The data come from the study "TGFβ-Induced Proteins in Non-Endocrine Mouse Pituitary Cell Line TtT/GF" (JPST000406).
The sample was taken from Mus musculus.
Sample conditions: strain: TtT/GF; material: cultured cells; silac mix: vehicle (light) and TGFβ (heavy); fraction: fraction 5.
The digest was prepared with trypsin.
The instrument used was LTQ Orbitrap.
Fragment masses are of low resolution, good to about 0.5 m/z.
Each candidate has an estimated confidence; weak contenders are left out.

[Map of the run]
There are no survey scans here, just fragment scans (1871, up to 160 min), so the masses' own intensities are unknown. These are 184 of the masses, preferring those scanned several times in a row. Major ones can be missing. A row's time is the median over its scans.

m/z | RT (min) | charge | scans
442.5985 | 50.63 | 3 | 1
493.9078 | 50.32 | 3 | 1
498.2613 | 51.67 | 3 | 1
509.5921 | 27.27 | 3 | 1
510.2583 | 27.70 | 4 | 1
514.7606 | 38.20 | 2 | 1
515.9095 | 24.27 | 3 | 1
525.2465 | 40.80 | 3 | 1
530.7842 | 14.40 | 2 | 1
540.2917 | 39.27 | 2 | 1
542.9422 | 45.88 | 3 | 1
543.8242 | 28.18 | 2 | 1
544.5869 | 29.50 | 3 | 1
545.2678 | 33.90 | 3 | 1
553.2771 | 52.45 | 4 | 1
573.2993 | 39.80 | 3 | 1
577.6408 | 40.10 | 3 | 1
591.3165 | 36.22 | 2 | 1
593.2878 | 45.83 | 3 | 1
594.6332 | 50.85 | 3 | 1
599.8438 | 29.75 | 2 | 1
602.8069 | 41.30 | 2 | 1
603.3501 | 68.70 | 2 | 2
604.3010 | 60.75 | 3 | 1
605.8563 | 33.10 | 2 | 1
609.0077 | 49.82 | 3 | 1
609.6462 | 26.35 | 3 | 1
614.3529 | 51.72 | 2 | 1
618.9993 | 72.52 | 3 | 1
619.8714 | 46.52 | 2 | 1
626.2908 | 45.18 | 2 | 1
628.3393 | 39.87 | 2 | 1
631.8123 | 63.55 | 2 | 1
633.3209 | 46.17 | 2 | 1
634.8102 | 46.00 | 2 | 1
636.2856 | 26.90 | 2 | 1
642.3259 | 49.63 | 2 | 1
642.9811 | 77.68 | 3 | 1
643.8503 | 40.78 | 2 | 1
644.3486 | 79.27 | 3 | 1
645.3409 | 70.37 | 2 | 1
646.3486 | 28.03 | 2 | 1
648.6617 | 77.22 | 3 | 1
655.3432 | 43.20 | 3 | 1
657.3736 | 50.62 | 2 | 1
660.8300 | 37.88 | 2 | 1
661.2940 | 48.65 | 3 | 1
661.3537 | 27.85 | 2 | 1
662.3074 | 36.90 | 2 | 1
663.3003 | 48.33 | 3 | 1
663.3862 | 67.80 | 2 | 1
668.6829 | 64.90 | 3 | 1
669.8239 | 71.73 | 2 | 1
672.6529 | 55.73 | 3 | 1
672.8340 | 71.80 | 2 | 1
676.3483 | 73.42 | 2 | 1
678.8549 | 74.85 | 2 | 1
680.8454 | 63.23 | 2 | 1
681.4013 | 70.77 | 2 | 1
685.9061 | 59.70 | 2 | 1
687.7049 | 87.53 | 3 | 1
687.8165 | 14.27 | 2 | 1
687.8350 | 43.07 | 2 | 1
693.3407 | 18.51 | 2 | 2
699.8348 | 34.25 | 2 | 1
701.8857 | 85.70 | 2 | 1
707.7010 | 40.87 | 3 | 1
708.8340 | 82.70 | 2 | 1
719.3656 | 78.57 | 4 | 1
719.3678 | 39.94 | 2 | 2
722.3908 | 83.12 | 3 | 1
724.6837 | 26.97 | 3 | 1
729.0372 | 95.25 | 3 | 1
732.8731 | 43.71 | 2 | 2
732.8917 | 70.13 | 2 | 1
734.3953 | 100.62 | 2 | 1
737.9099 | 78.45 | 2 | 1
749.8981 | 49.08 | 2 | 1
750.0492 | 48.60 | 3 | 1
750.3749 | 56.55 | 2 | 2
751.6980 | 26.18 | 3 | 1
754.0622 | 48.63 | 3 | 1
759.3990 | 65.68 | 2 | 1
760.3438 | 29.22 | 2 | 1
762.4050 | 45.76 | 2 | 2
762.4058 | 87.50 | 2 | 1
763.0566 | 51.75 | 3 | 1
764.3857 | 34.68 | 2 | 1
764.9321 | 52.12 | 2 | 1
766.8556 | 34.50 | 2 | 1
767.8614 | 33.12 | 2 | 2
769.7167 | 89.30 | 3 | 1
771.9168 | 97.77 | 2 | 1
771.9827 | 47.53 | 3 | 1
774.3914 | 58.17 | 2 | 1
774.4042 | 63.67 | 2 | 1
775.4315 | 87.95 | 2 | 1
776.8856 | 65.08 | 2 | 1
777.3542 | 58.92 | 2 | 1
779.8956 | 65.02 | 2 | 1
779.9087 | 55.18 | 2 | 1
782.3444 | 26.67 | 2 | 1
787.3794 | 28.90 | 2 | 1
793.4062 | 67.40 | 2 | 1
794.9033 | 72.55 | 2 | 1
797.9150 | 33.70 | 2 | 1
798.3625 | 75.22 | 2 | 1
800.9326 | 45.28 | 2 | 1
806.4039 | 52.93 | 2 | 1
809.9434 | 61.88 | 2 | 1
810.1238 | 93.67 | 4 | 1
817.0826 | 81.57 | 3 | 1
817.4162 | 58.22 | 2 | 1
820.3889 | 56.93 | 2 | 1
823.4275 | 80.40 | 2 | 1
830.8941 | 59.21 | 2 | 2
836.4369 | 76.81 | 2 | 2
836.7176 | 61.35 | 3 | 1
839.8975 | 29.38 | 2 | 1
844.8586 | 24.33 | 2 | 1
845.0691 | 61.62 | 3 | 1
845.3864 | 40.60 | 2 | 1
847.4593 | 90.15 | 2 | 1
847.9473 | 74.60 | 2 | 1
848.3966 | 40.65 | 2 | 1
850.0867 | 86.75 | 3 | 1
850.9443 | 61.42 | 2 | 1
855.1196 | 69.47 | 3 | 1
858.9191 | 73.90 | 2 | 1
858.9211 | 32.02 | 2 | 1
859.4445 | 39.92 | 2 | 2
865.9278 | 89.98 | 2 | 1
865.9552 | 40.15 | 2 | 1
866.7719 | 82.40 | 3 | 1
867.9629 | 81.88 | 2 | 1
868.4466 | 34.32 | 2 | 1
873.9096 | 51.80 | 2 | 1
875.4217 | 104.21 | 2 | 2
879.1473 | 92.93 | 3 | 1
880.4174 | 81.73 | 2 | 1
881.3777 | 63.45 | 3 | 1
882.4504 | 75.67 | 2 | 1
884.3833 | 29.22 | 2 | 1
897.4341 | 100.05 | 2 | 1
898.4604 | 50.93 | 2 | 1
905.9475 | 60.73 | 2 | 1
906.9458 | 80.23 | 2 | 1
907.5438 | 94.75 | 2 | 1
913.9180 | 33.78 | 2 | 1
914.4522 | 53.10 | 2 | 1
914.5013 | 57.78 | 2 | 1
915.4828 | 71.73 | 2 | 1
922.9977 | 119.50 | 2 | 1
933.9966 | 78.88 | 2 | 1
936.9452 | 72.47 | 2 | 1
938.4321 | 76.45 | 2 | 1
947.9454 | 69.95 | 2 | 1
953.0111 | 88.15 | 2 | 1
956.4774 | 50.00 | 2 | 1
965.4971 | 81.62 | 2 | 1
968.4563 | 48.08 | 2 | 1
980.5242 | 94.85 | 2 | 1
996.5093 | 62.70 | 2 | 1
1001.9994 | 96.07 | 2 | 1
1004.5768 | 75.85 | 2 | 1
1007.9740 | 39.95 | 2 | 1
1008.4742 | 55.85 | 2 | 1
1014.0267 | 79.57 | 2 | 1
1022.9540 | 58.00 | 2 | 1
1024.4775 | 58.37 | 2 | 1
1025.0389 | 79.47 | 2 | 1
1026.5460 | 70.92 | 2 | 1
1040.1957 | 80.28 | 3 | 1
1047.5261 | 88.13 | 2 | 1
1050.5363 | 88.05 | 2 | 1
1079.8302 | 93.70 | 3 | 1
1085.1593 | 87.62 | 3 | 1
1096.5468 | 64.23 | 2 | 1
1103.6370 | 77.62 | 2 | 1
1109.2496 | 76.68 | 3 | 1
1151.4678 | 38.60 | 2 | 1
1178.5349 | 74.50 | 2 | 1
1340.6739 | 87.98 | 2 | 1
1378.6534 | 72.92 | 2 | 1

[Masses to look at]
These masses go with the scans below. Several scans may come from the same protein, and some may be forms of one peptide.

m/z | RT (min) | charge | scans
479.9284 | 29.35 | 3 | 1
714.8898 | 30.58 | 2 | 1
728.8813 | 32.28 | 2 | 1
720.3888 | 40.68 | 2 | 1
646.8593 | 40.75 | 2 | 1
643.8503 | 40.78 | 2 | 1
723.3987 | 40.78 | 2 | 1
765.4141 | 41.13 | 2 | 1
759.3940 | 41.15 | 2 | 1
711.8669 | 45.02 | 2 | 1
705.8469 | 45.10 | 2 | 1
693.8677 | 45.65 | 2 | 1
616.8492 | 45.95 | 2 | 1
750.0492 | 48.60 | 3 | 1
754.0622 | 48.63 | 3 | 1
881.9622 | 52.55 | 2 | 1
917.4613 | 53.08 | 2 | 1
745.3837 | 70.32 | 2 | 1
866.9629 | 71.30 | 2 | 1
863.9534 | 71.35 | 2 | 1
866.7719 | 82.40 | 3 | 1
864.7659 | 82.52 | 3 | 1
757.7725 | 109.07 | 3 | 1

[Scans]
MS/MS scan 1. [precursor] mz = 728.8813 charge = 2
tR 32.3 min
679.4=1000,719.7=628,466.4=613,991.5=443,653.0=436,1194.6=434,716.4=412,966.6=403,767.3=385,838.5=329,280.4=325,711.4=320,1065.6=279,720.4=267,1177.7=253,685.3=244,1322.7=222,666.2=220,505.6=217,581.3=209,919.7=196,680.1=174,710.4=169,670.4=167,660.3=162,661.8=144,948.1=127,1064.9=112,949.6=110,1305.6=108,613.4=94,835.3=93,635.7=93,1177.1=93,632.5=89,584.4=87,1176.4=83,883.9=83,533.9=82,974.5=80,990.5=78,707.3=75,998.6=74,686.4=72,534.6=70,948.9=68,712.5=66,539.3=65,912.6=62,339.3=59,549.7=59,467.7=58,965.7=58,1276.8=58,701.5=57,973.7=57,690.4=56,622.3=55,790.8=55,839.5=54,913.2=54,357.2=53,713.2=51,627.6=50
Peptide: K(+6)QEVQAWDGEVR(+6)
Confidence: 0.99
Next best: none found
From: Ubiquitin carboxyl-terminal hydrolase 5 (Usp5, P56399)
Assignments:
  280.4 y2
  466.4 y4
  581.3 y5
  661.8 y11++
  690.4 b6
  719.7 parent-H2O++
  767.3 y6
  838.5 y7
  839.5 y7 13C
  949.6 y8-NH3
  966.6 y8
  974.5 b8-NH3
  991.5 b8
  1065.6 y9
  1177.7 b10
  1194.6 y10
  1276.8 b11
  1305.6 y11-NH3
  1322.7 y11

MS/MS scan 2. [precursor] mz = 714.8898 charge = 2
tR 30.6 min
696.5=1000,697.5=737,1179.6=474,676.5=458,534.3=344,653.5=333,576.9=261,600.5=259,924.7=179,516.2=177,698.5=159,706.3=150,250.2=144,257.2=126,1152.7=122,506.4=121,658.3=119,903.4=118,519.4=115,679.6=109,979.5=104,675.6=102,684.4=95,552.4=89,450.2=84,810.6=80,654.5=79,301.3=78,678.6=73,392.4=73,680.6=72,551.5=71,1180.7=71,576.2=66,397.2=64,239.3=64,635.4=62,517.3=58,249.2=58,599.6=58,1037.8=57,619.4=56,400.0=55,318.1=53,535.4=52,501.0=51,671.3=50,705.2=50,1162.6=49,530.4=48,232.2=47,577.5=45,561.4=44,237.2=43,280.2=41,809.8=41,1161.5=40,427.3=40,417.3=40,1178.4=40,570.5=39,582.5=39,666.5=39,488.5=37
Peptide: IYDLNK(+6)PEAEPK(+6)
Confidence: 0.99
Next best: none found
From: Serine-threonine kinase receptor-associated protein (Strap, Q9Z1Z2)
Assignments:
  232.2 y2-H2O
  249.2 a2
  250.2 y2
  450.2 y4
  519.4 y9++
  561.4 y5-H2O
  576.9 y10++
  619.4 b5
  658.3 y6-H2O or y11++
  676.5 y6
  810.6 y7
  924.7 y8
  979.5 b8
  1037.8 y9
  1152.7 y10
  1161.5 b10-H2O
  1162.6 b10-NH3
  1179.6 b10
  1180.7 b10 13C

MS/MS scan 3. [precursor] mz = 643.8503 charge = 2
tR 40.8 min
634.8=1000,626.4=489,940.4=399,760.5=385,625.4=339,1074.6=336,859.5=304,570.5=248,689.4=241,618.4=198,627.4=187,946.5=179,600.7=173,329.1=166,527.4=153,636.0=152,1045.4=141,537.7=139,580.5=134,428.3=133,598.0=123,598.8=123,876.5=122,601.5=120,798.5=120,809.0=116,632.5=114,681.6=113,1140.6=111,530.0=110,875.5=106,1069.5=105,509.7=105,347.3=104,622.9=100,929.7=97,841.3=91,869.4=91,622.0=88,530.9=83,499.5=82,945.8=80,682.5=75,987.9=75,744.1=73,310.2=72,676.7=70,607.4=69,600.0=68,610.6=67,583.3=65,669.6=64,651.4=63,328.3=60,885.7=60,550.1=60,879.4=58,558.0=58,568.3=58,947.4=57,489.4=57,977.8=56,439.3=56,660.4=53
Peptide: VLSGAVAAEAAEAK
Confidence: 0.99
Next best: none found
From: Spliceosome associated factor 3, U4/U6 recycling protein (Sart3, Q9JLI8)
Assignments:
  347.3 y3
  428.3 b5
  489.4 y5
  527.4 b6
  580.5 b7-H2O
  618.4 y6
  634.8 parent-H2O++
  651.4 b8-H2O
  669.6 b8
  689.4 y7
  760.5 y8
  798.5 b9
  859.5 y9
  869.4 b10
  940.4 b11
  1069.5 b12
  1074.6 y12
  1140.6 b13

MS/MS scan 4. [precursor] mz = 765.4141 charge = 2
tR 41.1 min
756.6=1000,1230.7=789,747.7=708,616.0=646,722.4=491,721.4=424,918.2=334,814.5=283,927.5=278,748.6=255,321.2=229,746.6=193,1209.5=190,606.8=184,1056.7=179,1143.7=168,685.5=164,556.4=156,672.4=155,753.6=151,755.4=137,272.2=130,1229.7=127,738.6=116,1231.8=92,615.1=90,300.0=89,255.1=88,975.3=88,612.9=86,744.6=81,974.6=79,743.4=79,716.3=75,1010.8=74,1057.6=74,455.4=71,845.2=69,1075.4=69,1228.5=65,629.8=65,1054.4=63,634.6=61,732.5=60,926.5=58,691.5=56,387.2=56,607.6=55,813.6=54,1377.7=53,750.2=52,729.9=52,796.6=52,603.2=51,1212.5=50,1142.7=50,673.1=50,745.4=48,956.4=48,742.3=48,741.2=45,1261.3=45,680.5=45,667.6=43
Peptide: WLSSEIEETK(+6)PAK(+6)
Confidence: 0.99
Next best: none found
From: NADH dehydrogenase [ubiquinone] 1 alpha subcomplex subunit 9, mitochondrial (Ndufa9, Q9DC69)
Assignments:
  272.2 a2
  321.2 y3
  387.2 b3
  455.4 y4
  556.4 y5
  603.2 b5
  616.0 y11++
  667.6 y6-H2O
  672.4 y12++
  685.5 y6
  716.3 b6
  756.6 parent-H2O++
  796.6 y7-H2O
  814.5 y7
  927.5 y8
  956.4 b8-H2O
  974.6 b8
  1056.7 y9
  1075.4 b9
  1143.7 y10
  1209.5 b10
  1230.7 y11
  1231.8 y11 13C
  1377.7 b12

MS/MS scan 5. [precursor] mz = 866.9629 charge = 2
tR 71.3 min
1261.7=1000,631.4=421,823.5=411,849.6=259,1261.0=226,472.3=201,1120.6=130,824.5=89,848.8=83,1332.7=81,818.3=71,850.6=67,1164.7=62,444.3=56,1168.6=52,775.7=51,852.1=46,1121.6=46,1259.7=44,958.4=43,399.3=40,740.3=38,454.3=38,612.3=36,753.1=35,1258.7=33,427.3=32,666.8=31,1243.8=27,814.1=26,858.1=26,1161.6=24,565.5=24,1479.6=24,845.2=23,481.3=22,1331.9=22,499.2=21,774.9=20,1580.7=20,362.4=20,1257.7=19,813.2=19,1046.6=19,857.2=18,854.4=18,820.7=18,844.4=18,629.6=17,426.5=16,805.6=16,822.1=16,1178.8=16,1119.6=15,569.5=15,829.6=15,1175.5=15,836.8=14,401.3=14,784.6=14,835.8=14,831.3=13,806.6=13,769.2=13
Peptide: GPVFAPPYEPLPESVK(+6)
Confidence: 0.98
Next best: none found
From: DNA topoisomerase 1 (Top1, Q04750)
Assignments:
  444.3 a5
  454.3 b5-H2O
  472.3 b5
  565.5 y5
  631.4 y11++
  740.3 y13++
  775.7 y7
  858.1 parent-H2O++
  958.4 b9
  1164.7 y10
  1168.6 b11
  1243.8 y11-H2O
  1261.7 y11
  1332.7 y12

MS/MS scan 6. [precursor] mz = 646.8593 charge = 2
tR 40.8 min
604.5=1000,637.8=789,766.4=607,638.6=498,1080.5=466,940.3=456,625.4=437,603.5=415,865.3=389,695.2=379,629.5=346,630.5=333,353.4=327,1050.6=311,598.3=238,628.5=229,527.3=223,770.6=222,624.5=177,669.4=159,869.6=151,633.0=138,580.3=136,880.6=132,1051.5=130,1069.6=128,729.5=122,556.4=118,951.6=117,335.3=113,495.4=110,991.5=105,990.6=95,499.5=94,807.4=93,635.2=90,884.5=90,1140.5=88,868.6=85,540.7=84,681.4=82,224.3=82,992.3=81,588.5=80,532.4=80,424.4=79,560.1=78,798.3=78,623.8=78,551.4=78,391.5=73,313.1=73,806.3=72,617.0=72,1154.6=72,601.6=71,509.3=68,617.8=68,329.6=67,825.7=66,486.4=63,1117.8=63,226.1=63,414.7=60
Against scan 3, this peptide measures about 6.02 Da heavier. The peaks in common include that scan's b6, b8, b9, b10, b11, b12 and b13. Shifted by that mass: scan 3's y3 to 353.4, y5 to 495.4, y6 to 624.5, y7 to 695.2, y8 to 766.4.
Peptide: VLSGAVAAEAAEAK(+6)
Confidence: 0.99
Next best: none found
From: Spliceosome associated factor 3, U4/U6 recycling protein (Sart3, Q9JLI8)
Assignments:
  224.3 y2
  353.4 y3
  424.4 y4
  495.4 y5
  499.5 a6
  509.3 b6-H2O
  527.3 b6
  540.7 y12++
  580.3 b7-H2O
  598.3 b7
  624.5 y6
  637.8 parent-H2O++
  669.4 b8
  695.2 y7
  766.4 y8
  798.3 b9
  865.3 y9
  869.6 b10
  940.3 b11
  1069.6 b12
  1080.5 y12
  1140.5 b13

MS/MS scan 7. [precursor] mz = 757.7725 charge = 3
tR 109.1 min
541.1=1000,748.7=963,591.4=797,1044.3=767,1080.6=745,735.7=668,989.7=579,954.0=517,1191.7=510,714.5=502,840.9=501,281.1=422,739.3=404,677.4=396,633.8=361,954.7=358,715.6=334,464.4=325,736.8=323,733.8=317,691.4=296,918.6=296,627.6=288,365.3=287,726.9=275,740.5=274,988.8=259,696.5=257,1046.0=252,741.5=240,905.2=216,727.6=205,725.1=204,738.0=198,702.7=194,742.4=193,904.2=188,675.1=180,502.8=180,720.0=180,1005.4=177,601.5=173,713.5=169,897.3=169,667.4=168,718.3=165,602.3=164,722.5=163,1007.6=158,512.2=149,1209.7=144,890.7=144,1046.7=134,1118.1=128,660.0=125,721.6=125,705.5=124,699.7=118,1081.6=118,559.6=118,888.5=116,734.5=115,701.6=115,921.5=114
Peptide: LAPPLVTLLSGEPEVQYVALR(+6)
Confidence: 0.99
Next best: none found
From: AP-2 complex subunit beta (Ap2b1, Q9DBG3)
Assignments:
  365.3 y3
  464.4 y4
  541.1 y9++
  591.4 b6
  627.6 y5
  633.8 y11++
  677.4 y12++
  725.1 y13-H2O++
  733.8 y13++
  840.9 y15++
  890.7 y16++ or a9
  918.6 b9
  954.0 b18++
  989.7 b19++
  1044.3 y19++
  1046.0 b20++
  1080.6 y9
  1081.6 y9 13C
  1191.7 b12
  1209.7 y10

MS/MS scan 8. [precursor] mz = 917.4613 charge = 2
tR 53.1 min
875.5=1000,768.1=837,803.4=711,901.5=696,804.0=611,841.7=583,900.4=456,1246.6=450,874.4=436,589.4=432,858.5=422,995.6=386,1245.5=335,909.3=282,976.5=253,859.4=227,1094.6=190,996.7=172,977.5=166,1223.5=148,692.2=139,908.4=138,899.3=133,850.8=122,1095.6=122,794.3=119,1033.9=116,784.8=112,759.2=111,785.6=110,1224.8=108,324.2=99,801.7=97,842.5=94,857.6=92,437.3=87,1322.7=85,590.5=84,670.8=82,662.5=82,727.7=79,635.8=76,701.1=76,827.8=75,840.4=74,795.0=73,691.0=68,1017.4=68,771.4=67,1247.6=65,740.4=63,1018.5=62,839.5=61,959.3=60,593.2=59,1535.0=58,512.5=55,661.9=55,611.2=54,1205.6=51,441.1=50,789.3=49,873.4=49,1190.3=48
Peptide: VEAPDVEVHGPDWHLK(+6)
Confidence: 0.99
Next best: none found
From: AHNAK nucleoprotein (Ahnak, E9Q616)
Assignments:
  589.4 y4
  590.5 y4 13C
  593.2 b6-H2O
  611.2 b6
  661.9 y11++
  740.4 b7
  768.1 y13++
  784.8 b14++
  803.4 y14++
  839.5 b8
  840.4 y7-H2O
  841.7 b15++
  858.5 y7
  859.4 y7 13C
  908.4 parent-H2O++
  909.3 parent-NH3++
  976.5 b9
  977.5 b9 13C
  995.6 y8
  996.7 y8 13C
  1094.6 y9
  1095.6 y9 13C
  1205.6 y10-H2O
  1223.5 y10
  1245.5 b12
  1322.7 y11

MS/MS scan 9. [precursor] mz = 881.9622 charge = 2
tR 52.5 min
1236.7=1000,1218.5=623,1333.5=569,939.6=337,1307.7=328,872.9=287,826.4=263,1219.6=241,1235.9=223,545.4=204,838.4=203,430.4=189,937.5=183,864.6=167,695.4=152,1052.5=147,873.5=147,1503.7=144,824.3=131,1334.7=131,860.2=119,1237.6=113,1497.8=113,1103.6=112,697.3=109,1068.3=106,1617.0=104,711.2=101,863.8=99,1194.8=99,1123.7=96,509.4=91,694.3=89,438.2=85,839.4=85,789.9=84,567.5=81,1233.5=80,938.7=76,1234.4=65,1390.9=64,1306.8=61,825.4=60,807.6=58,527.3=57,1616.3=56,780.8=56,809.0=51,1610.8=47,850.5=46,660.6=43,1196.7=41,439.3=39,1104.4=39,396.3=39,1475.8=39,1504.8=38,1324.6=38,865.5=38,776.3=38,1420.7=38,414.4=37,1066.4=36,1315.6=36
Peptide: LAQQQAALLMQQEER(+6)
Confidence: 0.99
Next best: none found
From: Splicing factor 3B subunit 2 (Sf3b2, Q3UJB0)
Assignments:
  567.5 y4
  694.3 b7-NH3
  695.4 y5
  711.2 b7
  789.9 y13++
  824.3 b8
  826.4 y6
  872.9 parent-H2O++
  937.5 b9
  939.6 y7
  1052.5 y8
  1123.7 y9
  1194.8 y10
  1196.7 b11
  1306.8 b12-H2O
  1307.7 b12-NH3
  1324.6 b12

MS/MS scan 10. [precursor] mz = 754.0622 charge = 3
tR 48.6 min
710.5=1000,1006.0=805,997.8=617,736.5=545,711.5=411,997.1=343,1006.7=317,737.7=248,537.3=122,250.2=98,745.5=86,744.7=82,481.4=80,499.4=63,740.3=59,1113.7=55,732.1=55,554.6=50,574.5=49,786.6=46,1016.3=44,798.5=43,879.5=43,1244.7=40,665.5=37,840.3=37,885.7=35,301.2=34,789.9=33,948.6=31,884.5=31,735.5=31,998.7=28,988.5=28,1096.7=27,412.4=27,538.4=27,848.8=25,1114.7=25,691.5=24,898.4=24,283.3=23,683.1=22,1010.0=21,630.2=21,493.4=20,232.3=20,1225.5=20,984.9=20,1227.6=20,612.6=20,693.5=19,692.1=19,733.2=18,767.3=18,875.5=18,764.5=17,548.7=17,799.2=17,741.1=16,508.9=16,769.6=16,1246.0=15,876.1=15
Peptide: QLVAR(+6)PDVVEMHDVTAQDPK(+6)
Confidence: 0.99
Next best: none found
From: Splicing factor 3B subunit 2 (Sf3b2, Q3UJB0)
Assignments:
  250.2 y2
  412.4 b4
  493.4 y4
  665.5 y6
  691.5 b12++
  764.5 y7
  786.6 b7
  798.5 b14++
  879.5 y8
  884.5 b16++
  885.7 b8
  948.6 b17++
  997.1 b18-H2O++
  1006.0 b18++
  1010.0 y18++
  1113.7 b10
  1114.7 b10 13C
  1244.7 b11

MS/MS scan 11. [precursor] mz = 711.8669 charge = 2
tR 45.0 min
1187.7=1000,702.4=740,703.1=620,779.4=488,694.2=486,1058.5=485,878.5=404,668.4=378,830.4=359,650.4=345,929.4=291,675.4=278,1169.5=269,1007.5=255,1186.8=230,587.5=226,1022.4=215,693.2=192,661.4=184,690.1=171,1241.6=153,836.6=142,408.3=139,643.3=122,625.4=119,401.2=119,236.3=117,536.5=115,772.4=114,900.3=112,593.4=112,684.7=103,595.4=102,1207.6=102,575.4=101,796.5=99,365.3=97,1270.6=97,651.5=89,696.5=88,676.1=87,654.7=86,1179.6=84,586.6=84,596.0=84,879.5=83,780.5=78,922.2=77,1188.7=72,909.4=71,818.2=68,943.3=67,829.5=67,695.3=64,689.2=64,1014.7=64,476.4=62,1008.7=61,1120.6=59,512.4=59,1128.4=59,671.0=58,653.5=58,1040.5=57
Peptide: TK(+6)EEVNEWFTK(+6)
Confidence: 0.99
Next best: none found
From: mRNA turnover protein 4 homolog (Mrto4, Q9D0I8)
Assignments:
  236.3 b2
  365.3 b3
  401.2 y3
  476.4 b4-H2O
  575.4 b5-H2O
  587.5 y4
  593.4 b5
  661.4 y10++
  689.2 b6-H2O
  702.4 parent-H2O++
  818.2 b7-H2O
  830.4 y6
  836.6 b7
  929.4 y7
  1022.4 b8
  1040.5 y8-H2O
  1058.5 y8
  1169.5 b9
  1187.7 y9
  1188.7 y9 13C
  1270.6 b10

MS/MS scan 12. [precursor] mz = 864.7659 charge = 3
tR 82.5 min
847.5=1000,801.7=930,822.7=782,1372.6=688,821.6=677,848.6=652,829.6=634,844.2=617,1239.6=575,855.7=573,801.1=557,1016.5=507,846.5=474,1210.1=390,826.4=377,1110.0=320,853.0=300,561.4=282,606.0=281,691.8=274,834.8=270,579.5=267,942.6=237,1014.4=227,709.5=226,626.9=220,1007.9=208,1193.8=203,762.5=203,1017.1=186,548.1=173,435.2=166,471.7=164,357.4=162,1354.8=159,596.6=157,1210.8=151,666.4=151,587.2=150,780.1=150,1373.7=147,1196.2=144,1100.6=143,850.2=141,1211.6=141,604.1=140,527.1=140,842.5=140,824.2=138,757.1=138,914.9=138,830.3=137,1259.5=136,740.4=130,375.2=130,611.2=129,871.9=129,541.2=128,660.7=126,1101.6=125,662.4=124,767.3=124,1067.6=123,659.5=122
Peptide: HGLEVSEMAVSELPGNPNAVWTVR
Confidence: 0.90
Next best: none found
From: Splicing factor 3B subunit 3 (Sf3b3, Q921M3)
Assignments:
  375.2 y3
  561.4 y4
  606.0 y11++
  662.4 y12++
  691.8 b13++
  740.4 b14++
  826.4 b16++
  855.7 y16++
  942.6 y8
  1016.5 b20++
  1100.6 b21-H2O++
  1110.0 b21++
  1210.1 b23++
  1210.8 y11
  1211.6 y11 13C

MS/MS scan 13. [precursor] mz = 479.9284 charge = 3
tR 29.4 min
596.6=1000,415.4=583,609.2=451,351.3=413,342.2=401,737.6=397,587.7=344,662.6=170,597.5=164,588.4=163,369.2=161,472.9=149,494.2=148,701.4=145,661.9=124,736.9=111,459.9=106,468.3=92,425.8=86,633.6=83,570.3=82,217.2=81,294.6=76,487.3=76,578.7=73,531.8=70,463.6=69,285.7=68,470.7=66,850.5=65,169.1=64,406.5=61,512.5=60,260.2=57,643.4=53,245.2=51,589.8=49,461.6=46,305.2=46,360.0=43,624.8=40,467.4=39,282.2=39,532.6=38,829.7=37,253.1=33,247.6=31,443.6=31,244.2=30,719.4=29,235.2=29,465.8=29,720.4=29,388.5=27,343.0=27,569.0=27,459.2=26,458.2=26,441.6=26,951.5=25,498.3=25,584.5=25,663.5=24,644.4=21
Peptide: R(+6)PQVTLQDPDEK(+6)
Confidence: 0.99
Next best: none found
From: NADH-cytochrome b5 reductase 1 (Cyb5r1, Q9DB73)
Assignments:
  260.2 b2
  282.2 y2
  342.2 b6-H2O++
  351.3 b6++
  369.2 y6++
  415.4 b7++
  425.8 y7++
  472.9 b8++
  487.3 b4
  494.2 y4
  588.4 b5
  589.8 y10++
  609.2 y5
  643.4 b11++
  701.4 b6
  737.6 y6
  829.7 b7
  850.5 y7
  951.5 y8

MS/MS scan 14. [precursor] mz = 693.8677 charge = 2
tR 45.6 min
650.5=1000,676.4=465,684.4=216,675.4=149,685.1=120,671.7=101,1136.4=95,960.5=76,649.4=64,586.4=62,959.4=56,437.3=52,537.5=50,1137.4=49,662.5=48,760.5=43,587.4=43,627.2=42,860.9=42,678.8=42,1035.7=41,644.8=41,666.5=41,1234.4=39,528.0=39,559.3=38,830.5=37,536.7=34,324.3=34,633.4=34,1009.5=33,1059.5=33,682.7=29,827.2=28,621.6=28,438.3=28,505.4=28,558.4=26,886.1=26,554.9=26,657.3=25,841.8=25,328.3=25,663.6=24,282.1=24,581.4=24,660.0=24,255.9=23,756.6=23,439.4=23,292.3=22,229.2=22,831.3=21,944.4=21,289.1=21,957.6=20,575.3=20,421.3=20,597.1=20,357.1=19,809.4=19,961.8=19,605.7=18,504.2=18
Peptide: VDLVEAAEAHAQK(+6)
Confidence: 0.90
Next best: none found
From: Laminin subunit alpha-5 (Lama5, Q61001)
Assignments:
  328.3 b3
  627.2 b6
  685.1 parent-H2O++
  760.5 y7
  809.4 b8-H2O
  960.5 y9
  1035.7 b10
  1059.5 y10

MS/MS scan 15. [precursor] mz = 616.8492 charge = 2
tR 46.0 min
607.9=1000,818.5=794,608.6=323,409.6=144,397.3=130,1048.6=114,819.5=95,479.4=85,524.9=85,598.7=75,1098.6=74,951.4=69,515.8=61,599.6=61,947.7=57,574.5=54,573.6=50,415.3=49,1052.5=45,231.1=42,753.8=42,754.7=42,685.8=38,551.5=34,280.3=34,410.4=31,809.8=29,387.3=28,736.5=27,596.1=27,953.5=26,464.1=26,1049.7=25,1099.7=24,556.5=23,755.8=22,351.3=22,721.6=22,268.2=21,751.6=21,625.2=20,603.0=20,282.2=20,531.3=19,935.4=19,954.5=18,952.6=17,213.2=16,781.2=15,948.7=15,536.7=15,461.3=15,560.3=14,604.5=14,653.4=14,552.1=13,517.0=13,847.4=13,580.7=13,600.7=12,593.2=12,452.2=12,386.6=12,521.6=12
Peptide: LATEPLEQAVR(+6)
Confidence: 0.99
Next best: none found
From: Cysteine--tRNA ligase, cytoplasmic (Cars1, Q9ER72)
Assignments:
  268.2 b3-H2O
  280.3 y2
  351.3 y3
  387.3 a4
  397.3 b4-H2O
  409.6 y7++
  415.3 b4
  479.4 y4
  524.9 y9++
  607.9 parent-H2O++
  721.6 y6
  736.5 b7-H2O
  818.5 y7
  819.5 y7 13C
  947.7 y8
  948.7 y8 13C
  953.5 b9
  954.5 b9 13C
  1048.6 y9
  1049.7 y9 13C
  1052.5 b10

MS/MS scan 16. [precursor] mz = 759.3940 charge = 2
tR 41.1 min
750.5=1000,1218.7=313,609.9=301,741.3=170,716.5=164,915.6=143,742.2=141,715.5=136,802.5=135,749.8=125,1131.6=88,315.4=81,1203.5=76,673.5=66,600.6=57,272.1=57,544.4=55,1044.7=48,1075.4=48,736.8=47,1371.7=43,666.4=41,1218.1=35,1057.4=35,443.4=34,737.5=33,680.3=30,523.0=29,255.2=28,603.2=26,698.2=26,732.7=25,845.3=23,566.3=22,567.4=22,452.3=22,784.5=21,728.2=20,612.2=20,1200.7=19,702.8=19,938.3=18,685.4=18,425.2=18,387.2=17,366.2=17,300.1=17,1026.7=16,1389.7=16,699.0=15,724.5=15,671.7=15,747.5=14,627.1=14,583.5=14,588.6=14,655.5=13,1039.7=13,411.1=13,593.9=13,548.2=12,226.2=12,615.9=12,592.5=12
Against scan 4, the neutral mass is about 12.04 Da lighter. Recurring here: that scan's b5, b6 and b9. Moved by the same mass: scan 4's y4 to 443.4, y5 to 544.4, y6 to 673.5, y7 to 802.5, y8 to 915.6.
Peptide: WLSSEIEETKPAK
Confidence: 0.99
Next best: none found
From: NADH dehydrogenase [ubiquinone] 1 alpha subcomplex subunit 9, mitochondrial (Ndufa9, Q9DC69)
Assignments:
  272.1 a2
  315.4 y3
  443.4 y4
  523.0 y9++
  544.4 y5
  566.3 y10++
  603.2 b5
  609.9 y11++
  666.4 y12++
  673.5 y6
  716.5 b6
  750.5 parent-H2O++
  784.5 y7-H2O
  802.5 y7
  915.6 y8
  1044.7 y9
  1075.4 b9
  1131.6 y10
  1203.5 b10
  1218.7 y11
  1371.7 b12

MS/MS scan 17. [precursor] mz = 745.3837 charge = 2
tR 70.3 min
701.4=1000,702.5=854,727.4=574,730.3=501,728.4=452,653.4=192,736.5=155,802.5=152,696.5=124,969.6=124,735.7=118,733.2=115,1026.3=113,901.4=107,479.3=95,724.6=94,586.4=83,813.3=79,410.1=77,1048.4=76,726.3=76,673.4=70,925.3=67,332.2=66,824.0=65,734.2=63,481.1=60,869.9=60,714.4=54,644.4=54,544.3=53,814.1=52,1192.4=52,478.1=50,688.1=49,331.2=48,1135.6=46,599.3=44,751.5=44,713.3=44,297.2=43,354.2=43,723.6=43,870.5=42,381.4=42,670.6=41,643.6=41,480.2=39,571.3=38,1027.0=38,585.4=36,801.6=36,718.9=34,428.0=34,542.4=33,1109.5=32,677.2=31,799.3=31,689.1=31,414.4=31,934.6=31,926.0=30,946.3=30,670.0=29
Peptide: LALGSFVEEYNNK(+6)
Confidence: 0.90
Next best: none found
From: DDB1- and CUL4-associated factor 7 (Dcaf7, P61963)
Assignments:
  414.4 a5
  544.3 y4
  571.3 b6-H2O
  653.4 y11++
  673.4 y5
  736.5 parent-H2O++
  802.5 y6
  901.4 y7
  1048.4 y8
  1109.5 b10
  1135.6 y9
  1192.4 y10

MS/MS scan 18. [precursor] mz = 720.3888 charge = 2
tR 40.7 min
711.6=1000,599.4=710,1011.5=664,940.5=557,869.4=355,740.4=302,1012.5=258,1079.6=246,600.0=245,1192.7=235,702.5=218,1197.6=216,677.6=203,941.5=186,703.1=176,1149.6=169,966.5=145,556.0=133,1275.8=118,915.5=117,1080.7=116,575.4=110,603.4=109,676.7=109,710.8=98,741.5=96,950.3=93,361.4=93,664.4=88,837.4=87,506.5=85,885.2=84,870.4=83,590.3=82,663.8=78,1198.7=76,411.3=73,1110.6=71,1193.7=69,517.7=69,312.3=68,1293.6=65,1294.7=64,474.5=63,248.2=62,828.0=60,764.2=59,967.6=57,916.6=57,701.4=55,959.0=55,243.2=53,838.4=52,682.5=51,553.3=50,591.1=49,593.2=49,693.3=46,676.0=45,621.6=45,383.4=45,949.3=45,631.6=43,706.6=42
Peptide: LESVAAEHEILTK
Confidence: 0.99
Next best: none found
From: Protein CIP2A (Cip2a, Q8BWY9)
Assignments:
  243.2 b2
  248.2 y2
  361.4 y3
  411.3 b4-H2O
  506.5 y9++
  553.3 b6-H2O
  556.0 y10++
  590.3 y11-H2O++
  599.4 y11++
  603.4 y5
  663.8 y12++
  711.6 parent-H2O++
  740.4 y6
  741.5 y6 13C
  837.4 b8
  838.4 b8 13C
  869.4 y7
  870.4 y7 13C
  940.5 y8
  941.5 y8 13C
  966.5 b9
  967.6 b9 13C
  1011.5 y9
  1012.5 y9 13C
  1079.6 b10
  1080.7 b10 13C
  1110.6 y10
  1192.7 b11
  1193.7 b11 13C
  1197.6 y11
  1198.7 y11 13C
  1275.8 b12-H2O
  1293.6 b12
  1294.7 b12 13C

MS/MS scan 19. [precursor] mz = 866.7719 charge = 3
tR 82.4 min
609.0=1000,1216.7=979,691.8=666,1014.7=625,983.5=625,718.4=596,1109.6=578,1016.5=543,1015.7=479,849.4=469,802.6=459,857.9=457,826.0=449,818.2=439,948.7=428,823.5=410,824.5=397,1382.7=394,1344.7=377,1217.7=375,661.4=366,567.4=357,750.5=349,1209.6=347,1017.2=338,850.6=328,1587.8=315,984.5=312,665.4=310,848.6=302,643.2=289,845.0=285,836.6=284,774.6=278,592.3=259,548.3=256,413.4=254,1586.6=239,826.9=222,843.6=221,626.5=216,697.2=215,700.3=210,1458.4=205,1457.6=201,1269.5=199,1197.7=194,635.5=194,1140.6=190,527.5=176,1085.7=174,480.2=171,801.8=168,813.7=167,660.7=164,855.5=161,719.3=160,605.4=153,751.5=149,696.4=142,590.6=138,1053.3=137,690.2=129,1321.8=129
Compared with scan 12, this peptide measures about 6.02 Da heavier. The peaks in common include that scan's b13++, b16++, b20++, b21++ and b23++. Moved by the same mass, divided by the ion's charge: that scan's y4 to 567.4, y8 to 948.7, y11 to 1216.7, y11++ to 609.0, y12++ to 665.4.
Peptide: HGLEVSEMAVSELPGNPNAVWTVR(+6)
Confidence: 0.90
Next best: none found
From: Splicing factor 3B subunit 3 (Sf3b3, Q921M3)
Assignments:
  527.5 b10++
  567.4 y4
  605.4 b6-H2O
  609.0 y11++
  626.5 b12-H2O++
  635.5 b12++
  665.4 y12++
  691.8 b13++
  826.0 b16++
  855.5 a8
  948.7 y8
  1016.5 b20++
  1053.3 b10
  1109.6 b21++
  1140.6 b11
  1209.6 b23++
  1216.7 y11
  1217.7 y11 13C
  1269.5 b12
  1382.7 b13

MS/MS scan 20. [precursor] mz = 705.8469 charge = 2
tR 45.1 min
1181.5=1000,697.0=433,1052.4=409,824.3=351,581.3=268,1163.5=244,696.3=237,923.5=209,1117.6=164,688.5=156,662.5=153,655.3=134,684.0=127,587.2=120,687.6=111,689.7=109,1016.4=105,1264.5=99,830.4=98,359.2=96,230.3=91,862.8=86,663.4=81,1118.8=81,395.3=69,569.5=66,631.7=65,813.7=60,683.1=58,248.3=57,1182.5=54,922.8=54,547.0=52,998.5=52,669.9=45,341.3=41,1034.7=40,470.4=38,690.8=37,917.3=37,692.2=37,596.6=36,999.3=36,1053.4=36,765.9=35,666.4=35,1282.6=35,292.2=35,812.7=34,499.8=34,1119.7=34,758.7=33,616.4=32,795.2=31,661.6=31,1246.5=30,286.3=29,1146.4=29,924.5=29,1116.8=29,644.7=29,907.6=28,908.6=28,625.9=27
Peptide: TKEEVNEWFTK
Confidence: 0.99
Next best: none found
From: mRNA turnover protein 4 homolog (Mrto4, Q9D0I8)
Assignments:
  230.3 b2
  341.3 b3-H2O
  359.2 b3
  395.3 y3
  581.3 y4
  587.2 b5
  655.3 y10++
  697.0 parent-H2O++
  824.3 y6
  830.4 b7
  923.5 y7
  924.5 y7 13C
  998.5 b8-H2O
  999.3 b8-H2O 13C
  1016.4 b8
  1052.4 y8
  1053.4 y8 13C
  1146.4 b9-NH3
  1163.5 b9
  1181.5 y9
  1182.5 y9 13C
  1246.5 b10-H2O
  1264.5 b10

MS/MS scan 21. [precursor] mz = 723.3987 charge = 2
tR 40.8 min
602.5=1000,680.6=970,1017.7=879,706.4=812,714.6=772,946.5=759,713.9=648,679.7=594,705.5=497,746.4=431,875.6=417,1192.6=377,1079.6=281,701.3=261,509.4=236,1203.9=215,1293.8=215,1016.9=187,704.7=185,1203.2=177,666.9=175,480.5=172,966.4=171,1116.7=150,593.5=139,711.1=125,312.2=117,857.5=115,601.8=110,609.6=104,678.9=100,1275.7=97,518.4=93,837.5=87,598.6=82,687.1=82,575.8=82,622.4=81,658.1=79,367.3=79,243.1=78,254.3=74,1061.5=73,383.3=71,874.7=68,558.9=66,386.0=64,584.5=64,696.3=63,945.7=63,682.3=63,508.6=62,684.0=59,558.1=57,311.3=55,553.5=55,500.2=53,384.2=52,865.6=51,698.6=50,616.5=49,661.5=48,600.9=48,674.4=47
Against scan 18, the neutral mass is about 6.02 Da heavier. Shared peaks include that scan's b2, b8, b9, b10, b11 and b12. Moved by the same mass: that scan's y2 to 254.3, y3 to 367.3, y5 to 609.6, y6 to 746.4, y7 to 875.6.
Peptide: LESVAAEHEILTK(+6)
Confidence: 0.99
Next best: none found
From: Protein CIP2A (Cip2a, Q8BWY9)
Assignments:
  243.1 b2
  254.3 y2
  312.2 b3-H2O
  367.3 y3
  480.5 y4
  500.2 b5
  509.4 y9++
  553.5 b6-H2O
  558.9 y10++
  593.5 y11-H2O++
  602.5 y11++
  609.6 y5
  666.9 y12++
  682.3 b7-H2O
  714.6 parent-H2O++
  746.4 y6
  837.5 b8
  857.5 y7-H2O
  875.6 y7
  946.5 y8
  966.4 b9
  1017.7 y9
  1061.5 b10-H2O
  1079.6 b10
  1116.7 y10
  1192.6 b11
  1203.9 y11
  1275.7 b12-H2O
  1293.8 b12

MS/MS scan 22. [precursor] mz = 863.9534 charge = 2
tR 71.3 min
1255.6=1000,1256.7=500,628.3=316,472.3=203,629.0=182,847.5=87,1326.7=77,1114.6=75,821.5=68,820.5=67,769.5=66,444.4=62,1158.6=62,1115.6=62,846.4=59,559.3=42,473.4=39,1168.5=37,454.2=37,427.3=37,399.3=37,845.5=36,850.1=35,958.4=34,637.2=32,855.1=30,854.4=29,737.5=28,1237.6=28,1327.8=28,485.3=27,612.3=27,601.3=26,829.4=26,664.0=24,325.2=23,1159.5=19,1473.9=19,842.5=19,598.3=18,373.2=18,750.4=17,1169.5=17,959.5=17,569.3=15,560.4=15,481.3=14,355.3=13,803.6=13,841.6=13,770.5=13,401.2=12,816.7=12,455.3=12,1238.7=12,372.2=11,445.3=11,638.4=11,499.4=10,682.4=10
Compared with scan 5, this peptide measures about 6.02 Da lighter. Recurring here: that scan's b5, b9 and b11. Moved by the same mass, divided by the ion's charge: scan 5's y5 to 559.3, y7 to 769.5, y10 to 1158.6, y11 to 1255.6, y11++ to 628.3.
Peptide: GPVFAPPYEPLPESVK
Confidence: 0.90
Next best: none found
From: DNA topoisomerase 1 (Top1, Q04750)
Assignments:
  401.2 b4
  454.2 b5-H2O
  455.3 b5-H2O 13C
  472.3 b5
  473.4 b5 13C
  559.3 y5
  560.4 y5 13C
  569.3 b6
  628.3 y11++
  664.0 y12++
  737.5 y13++
  769.5 y7
  770.5 y7 13C
  829.4 b8
  855.1 parent-H2O++
  958.4 b9
  959.5 b9 13C
  1158.6 y10
  1159.5 y10 13C
  1168.5 b11
  1169.5 b11 13C
  1255.6 y11
  1256.7 y11 13C
  1326.7 y12
  1327.8 y12 13C

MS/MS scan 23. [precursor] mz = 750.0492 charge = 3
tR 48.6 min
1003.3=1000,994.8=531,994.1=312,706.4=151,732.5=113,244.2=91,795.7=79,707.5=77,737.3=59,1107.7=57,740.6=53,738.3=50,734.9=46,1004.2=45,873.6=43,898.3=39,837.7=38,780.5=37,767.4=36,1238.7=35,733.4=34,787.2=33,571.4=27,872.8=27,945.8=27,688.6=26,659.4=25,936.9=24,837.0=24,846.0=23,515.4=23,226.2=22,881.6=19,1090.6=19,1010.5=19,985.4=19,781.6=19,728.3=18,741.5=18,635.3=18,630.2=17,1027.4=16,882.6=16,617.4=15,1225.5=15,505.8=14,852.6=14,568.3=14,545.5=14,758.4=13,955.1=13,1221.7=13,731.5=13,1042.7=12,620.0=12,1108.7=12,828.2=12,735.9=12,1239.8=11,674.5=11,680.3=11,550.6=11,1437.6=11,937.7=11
Peptide: QLVARPDVVEMHDVTAQDPK
Confidence: 0.99
Next best: none found
From: Splicing factor 3B subunit 2 (Sf3b2, Q3UJB0)
Assignments:
  226.2 y2-H2O
  244.2 y2
  571.4 y10++
  659.4 y6
  688.6 b12++
  734.9 y13++
  780.5 b7
  781.6 b7 13C
  795.7 b14++
  837.0 b15-H2O++
  846.0 b15++
  994.1 b18-H2O++
  994.8 b18-NH3++ or y18-H2O++
  1003.3 b18++
  1107.7 b10
  1108.7 b10 13C
  1238.7 b11
  1239.8 b11 13C

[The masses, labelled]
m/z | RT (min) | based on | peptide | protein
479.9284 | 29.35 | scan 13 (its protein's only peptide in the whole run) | R(+6)PQVTLQDPDEK(+6) | Cyb5r1 (rests on one peptide)
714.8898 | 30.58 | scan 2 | IYDLNK(+6)PEAEPK(+6) | Strap
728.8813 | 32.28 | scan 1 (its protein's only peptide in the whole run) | K(+6)QEVQAWDGEVR(+6) | Usp5 (rests on one peptide)
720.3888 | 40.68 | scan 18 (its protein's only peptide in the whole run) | LESVAAEHEILTK | Cip2a (rests on one peptide)
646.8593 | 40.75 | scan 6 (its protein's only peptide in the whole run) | VLSGAVAAEAAEAK(+6) | Sart3 (rests on one peptide)
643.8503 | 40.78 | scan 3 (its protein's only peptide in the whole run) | VLSGAVAAEAAEAK | Sart3 (rests on one peptide)
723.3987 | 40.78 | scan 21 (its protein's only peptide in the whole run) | LESVAAEHEILTK(+6) | Cip2a (rests on one peptide)
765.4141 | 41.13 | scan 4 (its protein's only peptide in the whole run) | WLSSEIEETK(+6)PAK(+6) | Ndufa9 (rests on one peptide)
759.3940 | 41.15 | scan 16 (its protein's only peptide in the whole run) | WLSSEIEETKPAK | Ndufa9 (rests on one peptide)
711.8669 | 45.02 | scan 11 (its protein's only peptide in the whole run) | TK(+6)EEVNEWFTK(+6) | Mrto4 (rests on one peptide)
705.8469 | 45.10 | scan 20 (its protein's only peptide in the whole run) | TKEEVNEWFTK | Mrto4 (rests on one peptide)
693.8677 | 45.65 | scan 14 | VDLVEAAEAHAQK(+6) | Lama5
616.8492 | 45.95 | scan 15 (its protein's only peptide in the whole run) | LATEPLEQAVR(+6) | Cars1 (rests on one peptide)
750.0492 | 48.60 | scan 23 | QLVARPDVVEMHDVTAQDPK | Sf3b2
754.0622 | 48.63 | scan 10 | QLVAR(+6)PDVVEMHDVTAQDPK(+6) | Sf3b2
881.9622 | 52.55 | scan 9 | LAQQQAALLMQQEER(+6) | Sf3b2
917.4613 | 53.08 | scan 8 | VEAPDVEVHGPDWHLK(+6) | Ahnak
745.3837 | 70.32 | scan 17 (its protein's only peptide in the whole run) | LALGSFVEEYNNK(+6) | Dcaf7 (rests on one peptide)
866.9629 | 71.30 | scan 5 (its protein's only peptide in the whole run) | GPVFAPPYEPLPESVK(+6) | Top1 (rests on one peptide)
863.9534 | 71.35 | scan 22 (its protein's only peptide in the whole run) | GPVFAPPYEPLPESVK | Top1 (rests on one peptide)
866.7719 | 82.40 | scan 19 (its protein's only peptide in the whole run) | HGLEVSEMAVSELPGNPNAVWTVR(+6) | Sf3b3 (rests on one peptide)
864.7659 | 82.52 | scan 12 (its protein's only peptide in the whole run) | HGLEVSEMAVSELPGNPNAVWTVR | Sf3b3 (rests on one peptide)
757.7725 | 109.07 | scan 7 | LAPPLVTLLSGEPEVQYVALR(+6) | Ap2b1

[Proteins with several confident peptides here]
- Scans 9, 10 and 23: 2 peptides of Splicing factor 3B subunit 2 (Sf3b2, Q3UJB0). These scans cover residues 149-163 and 450-469 of its 878 residues.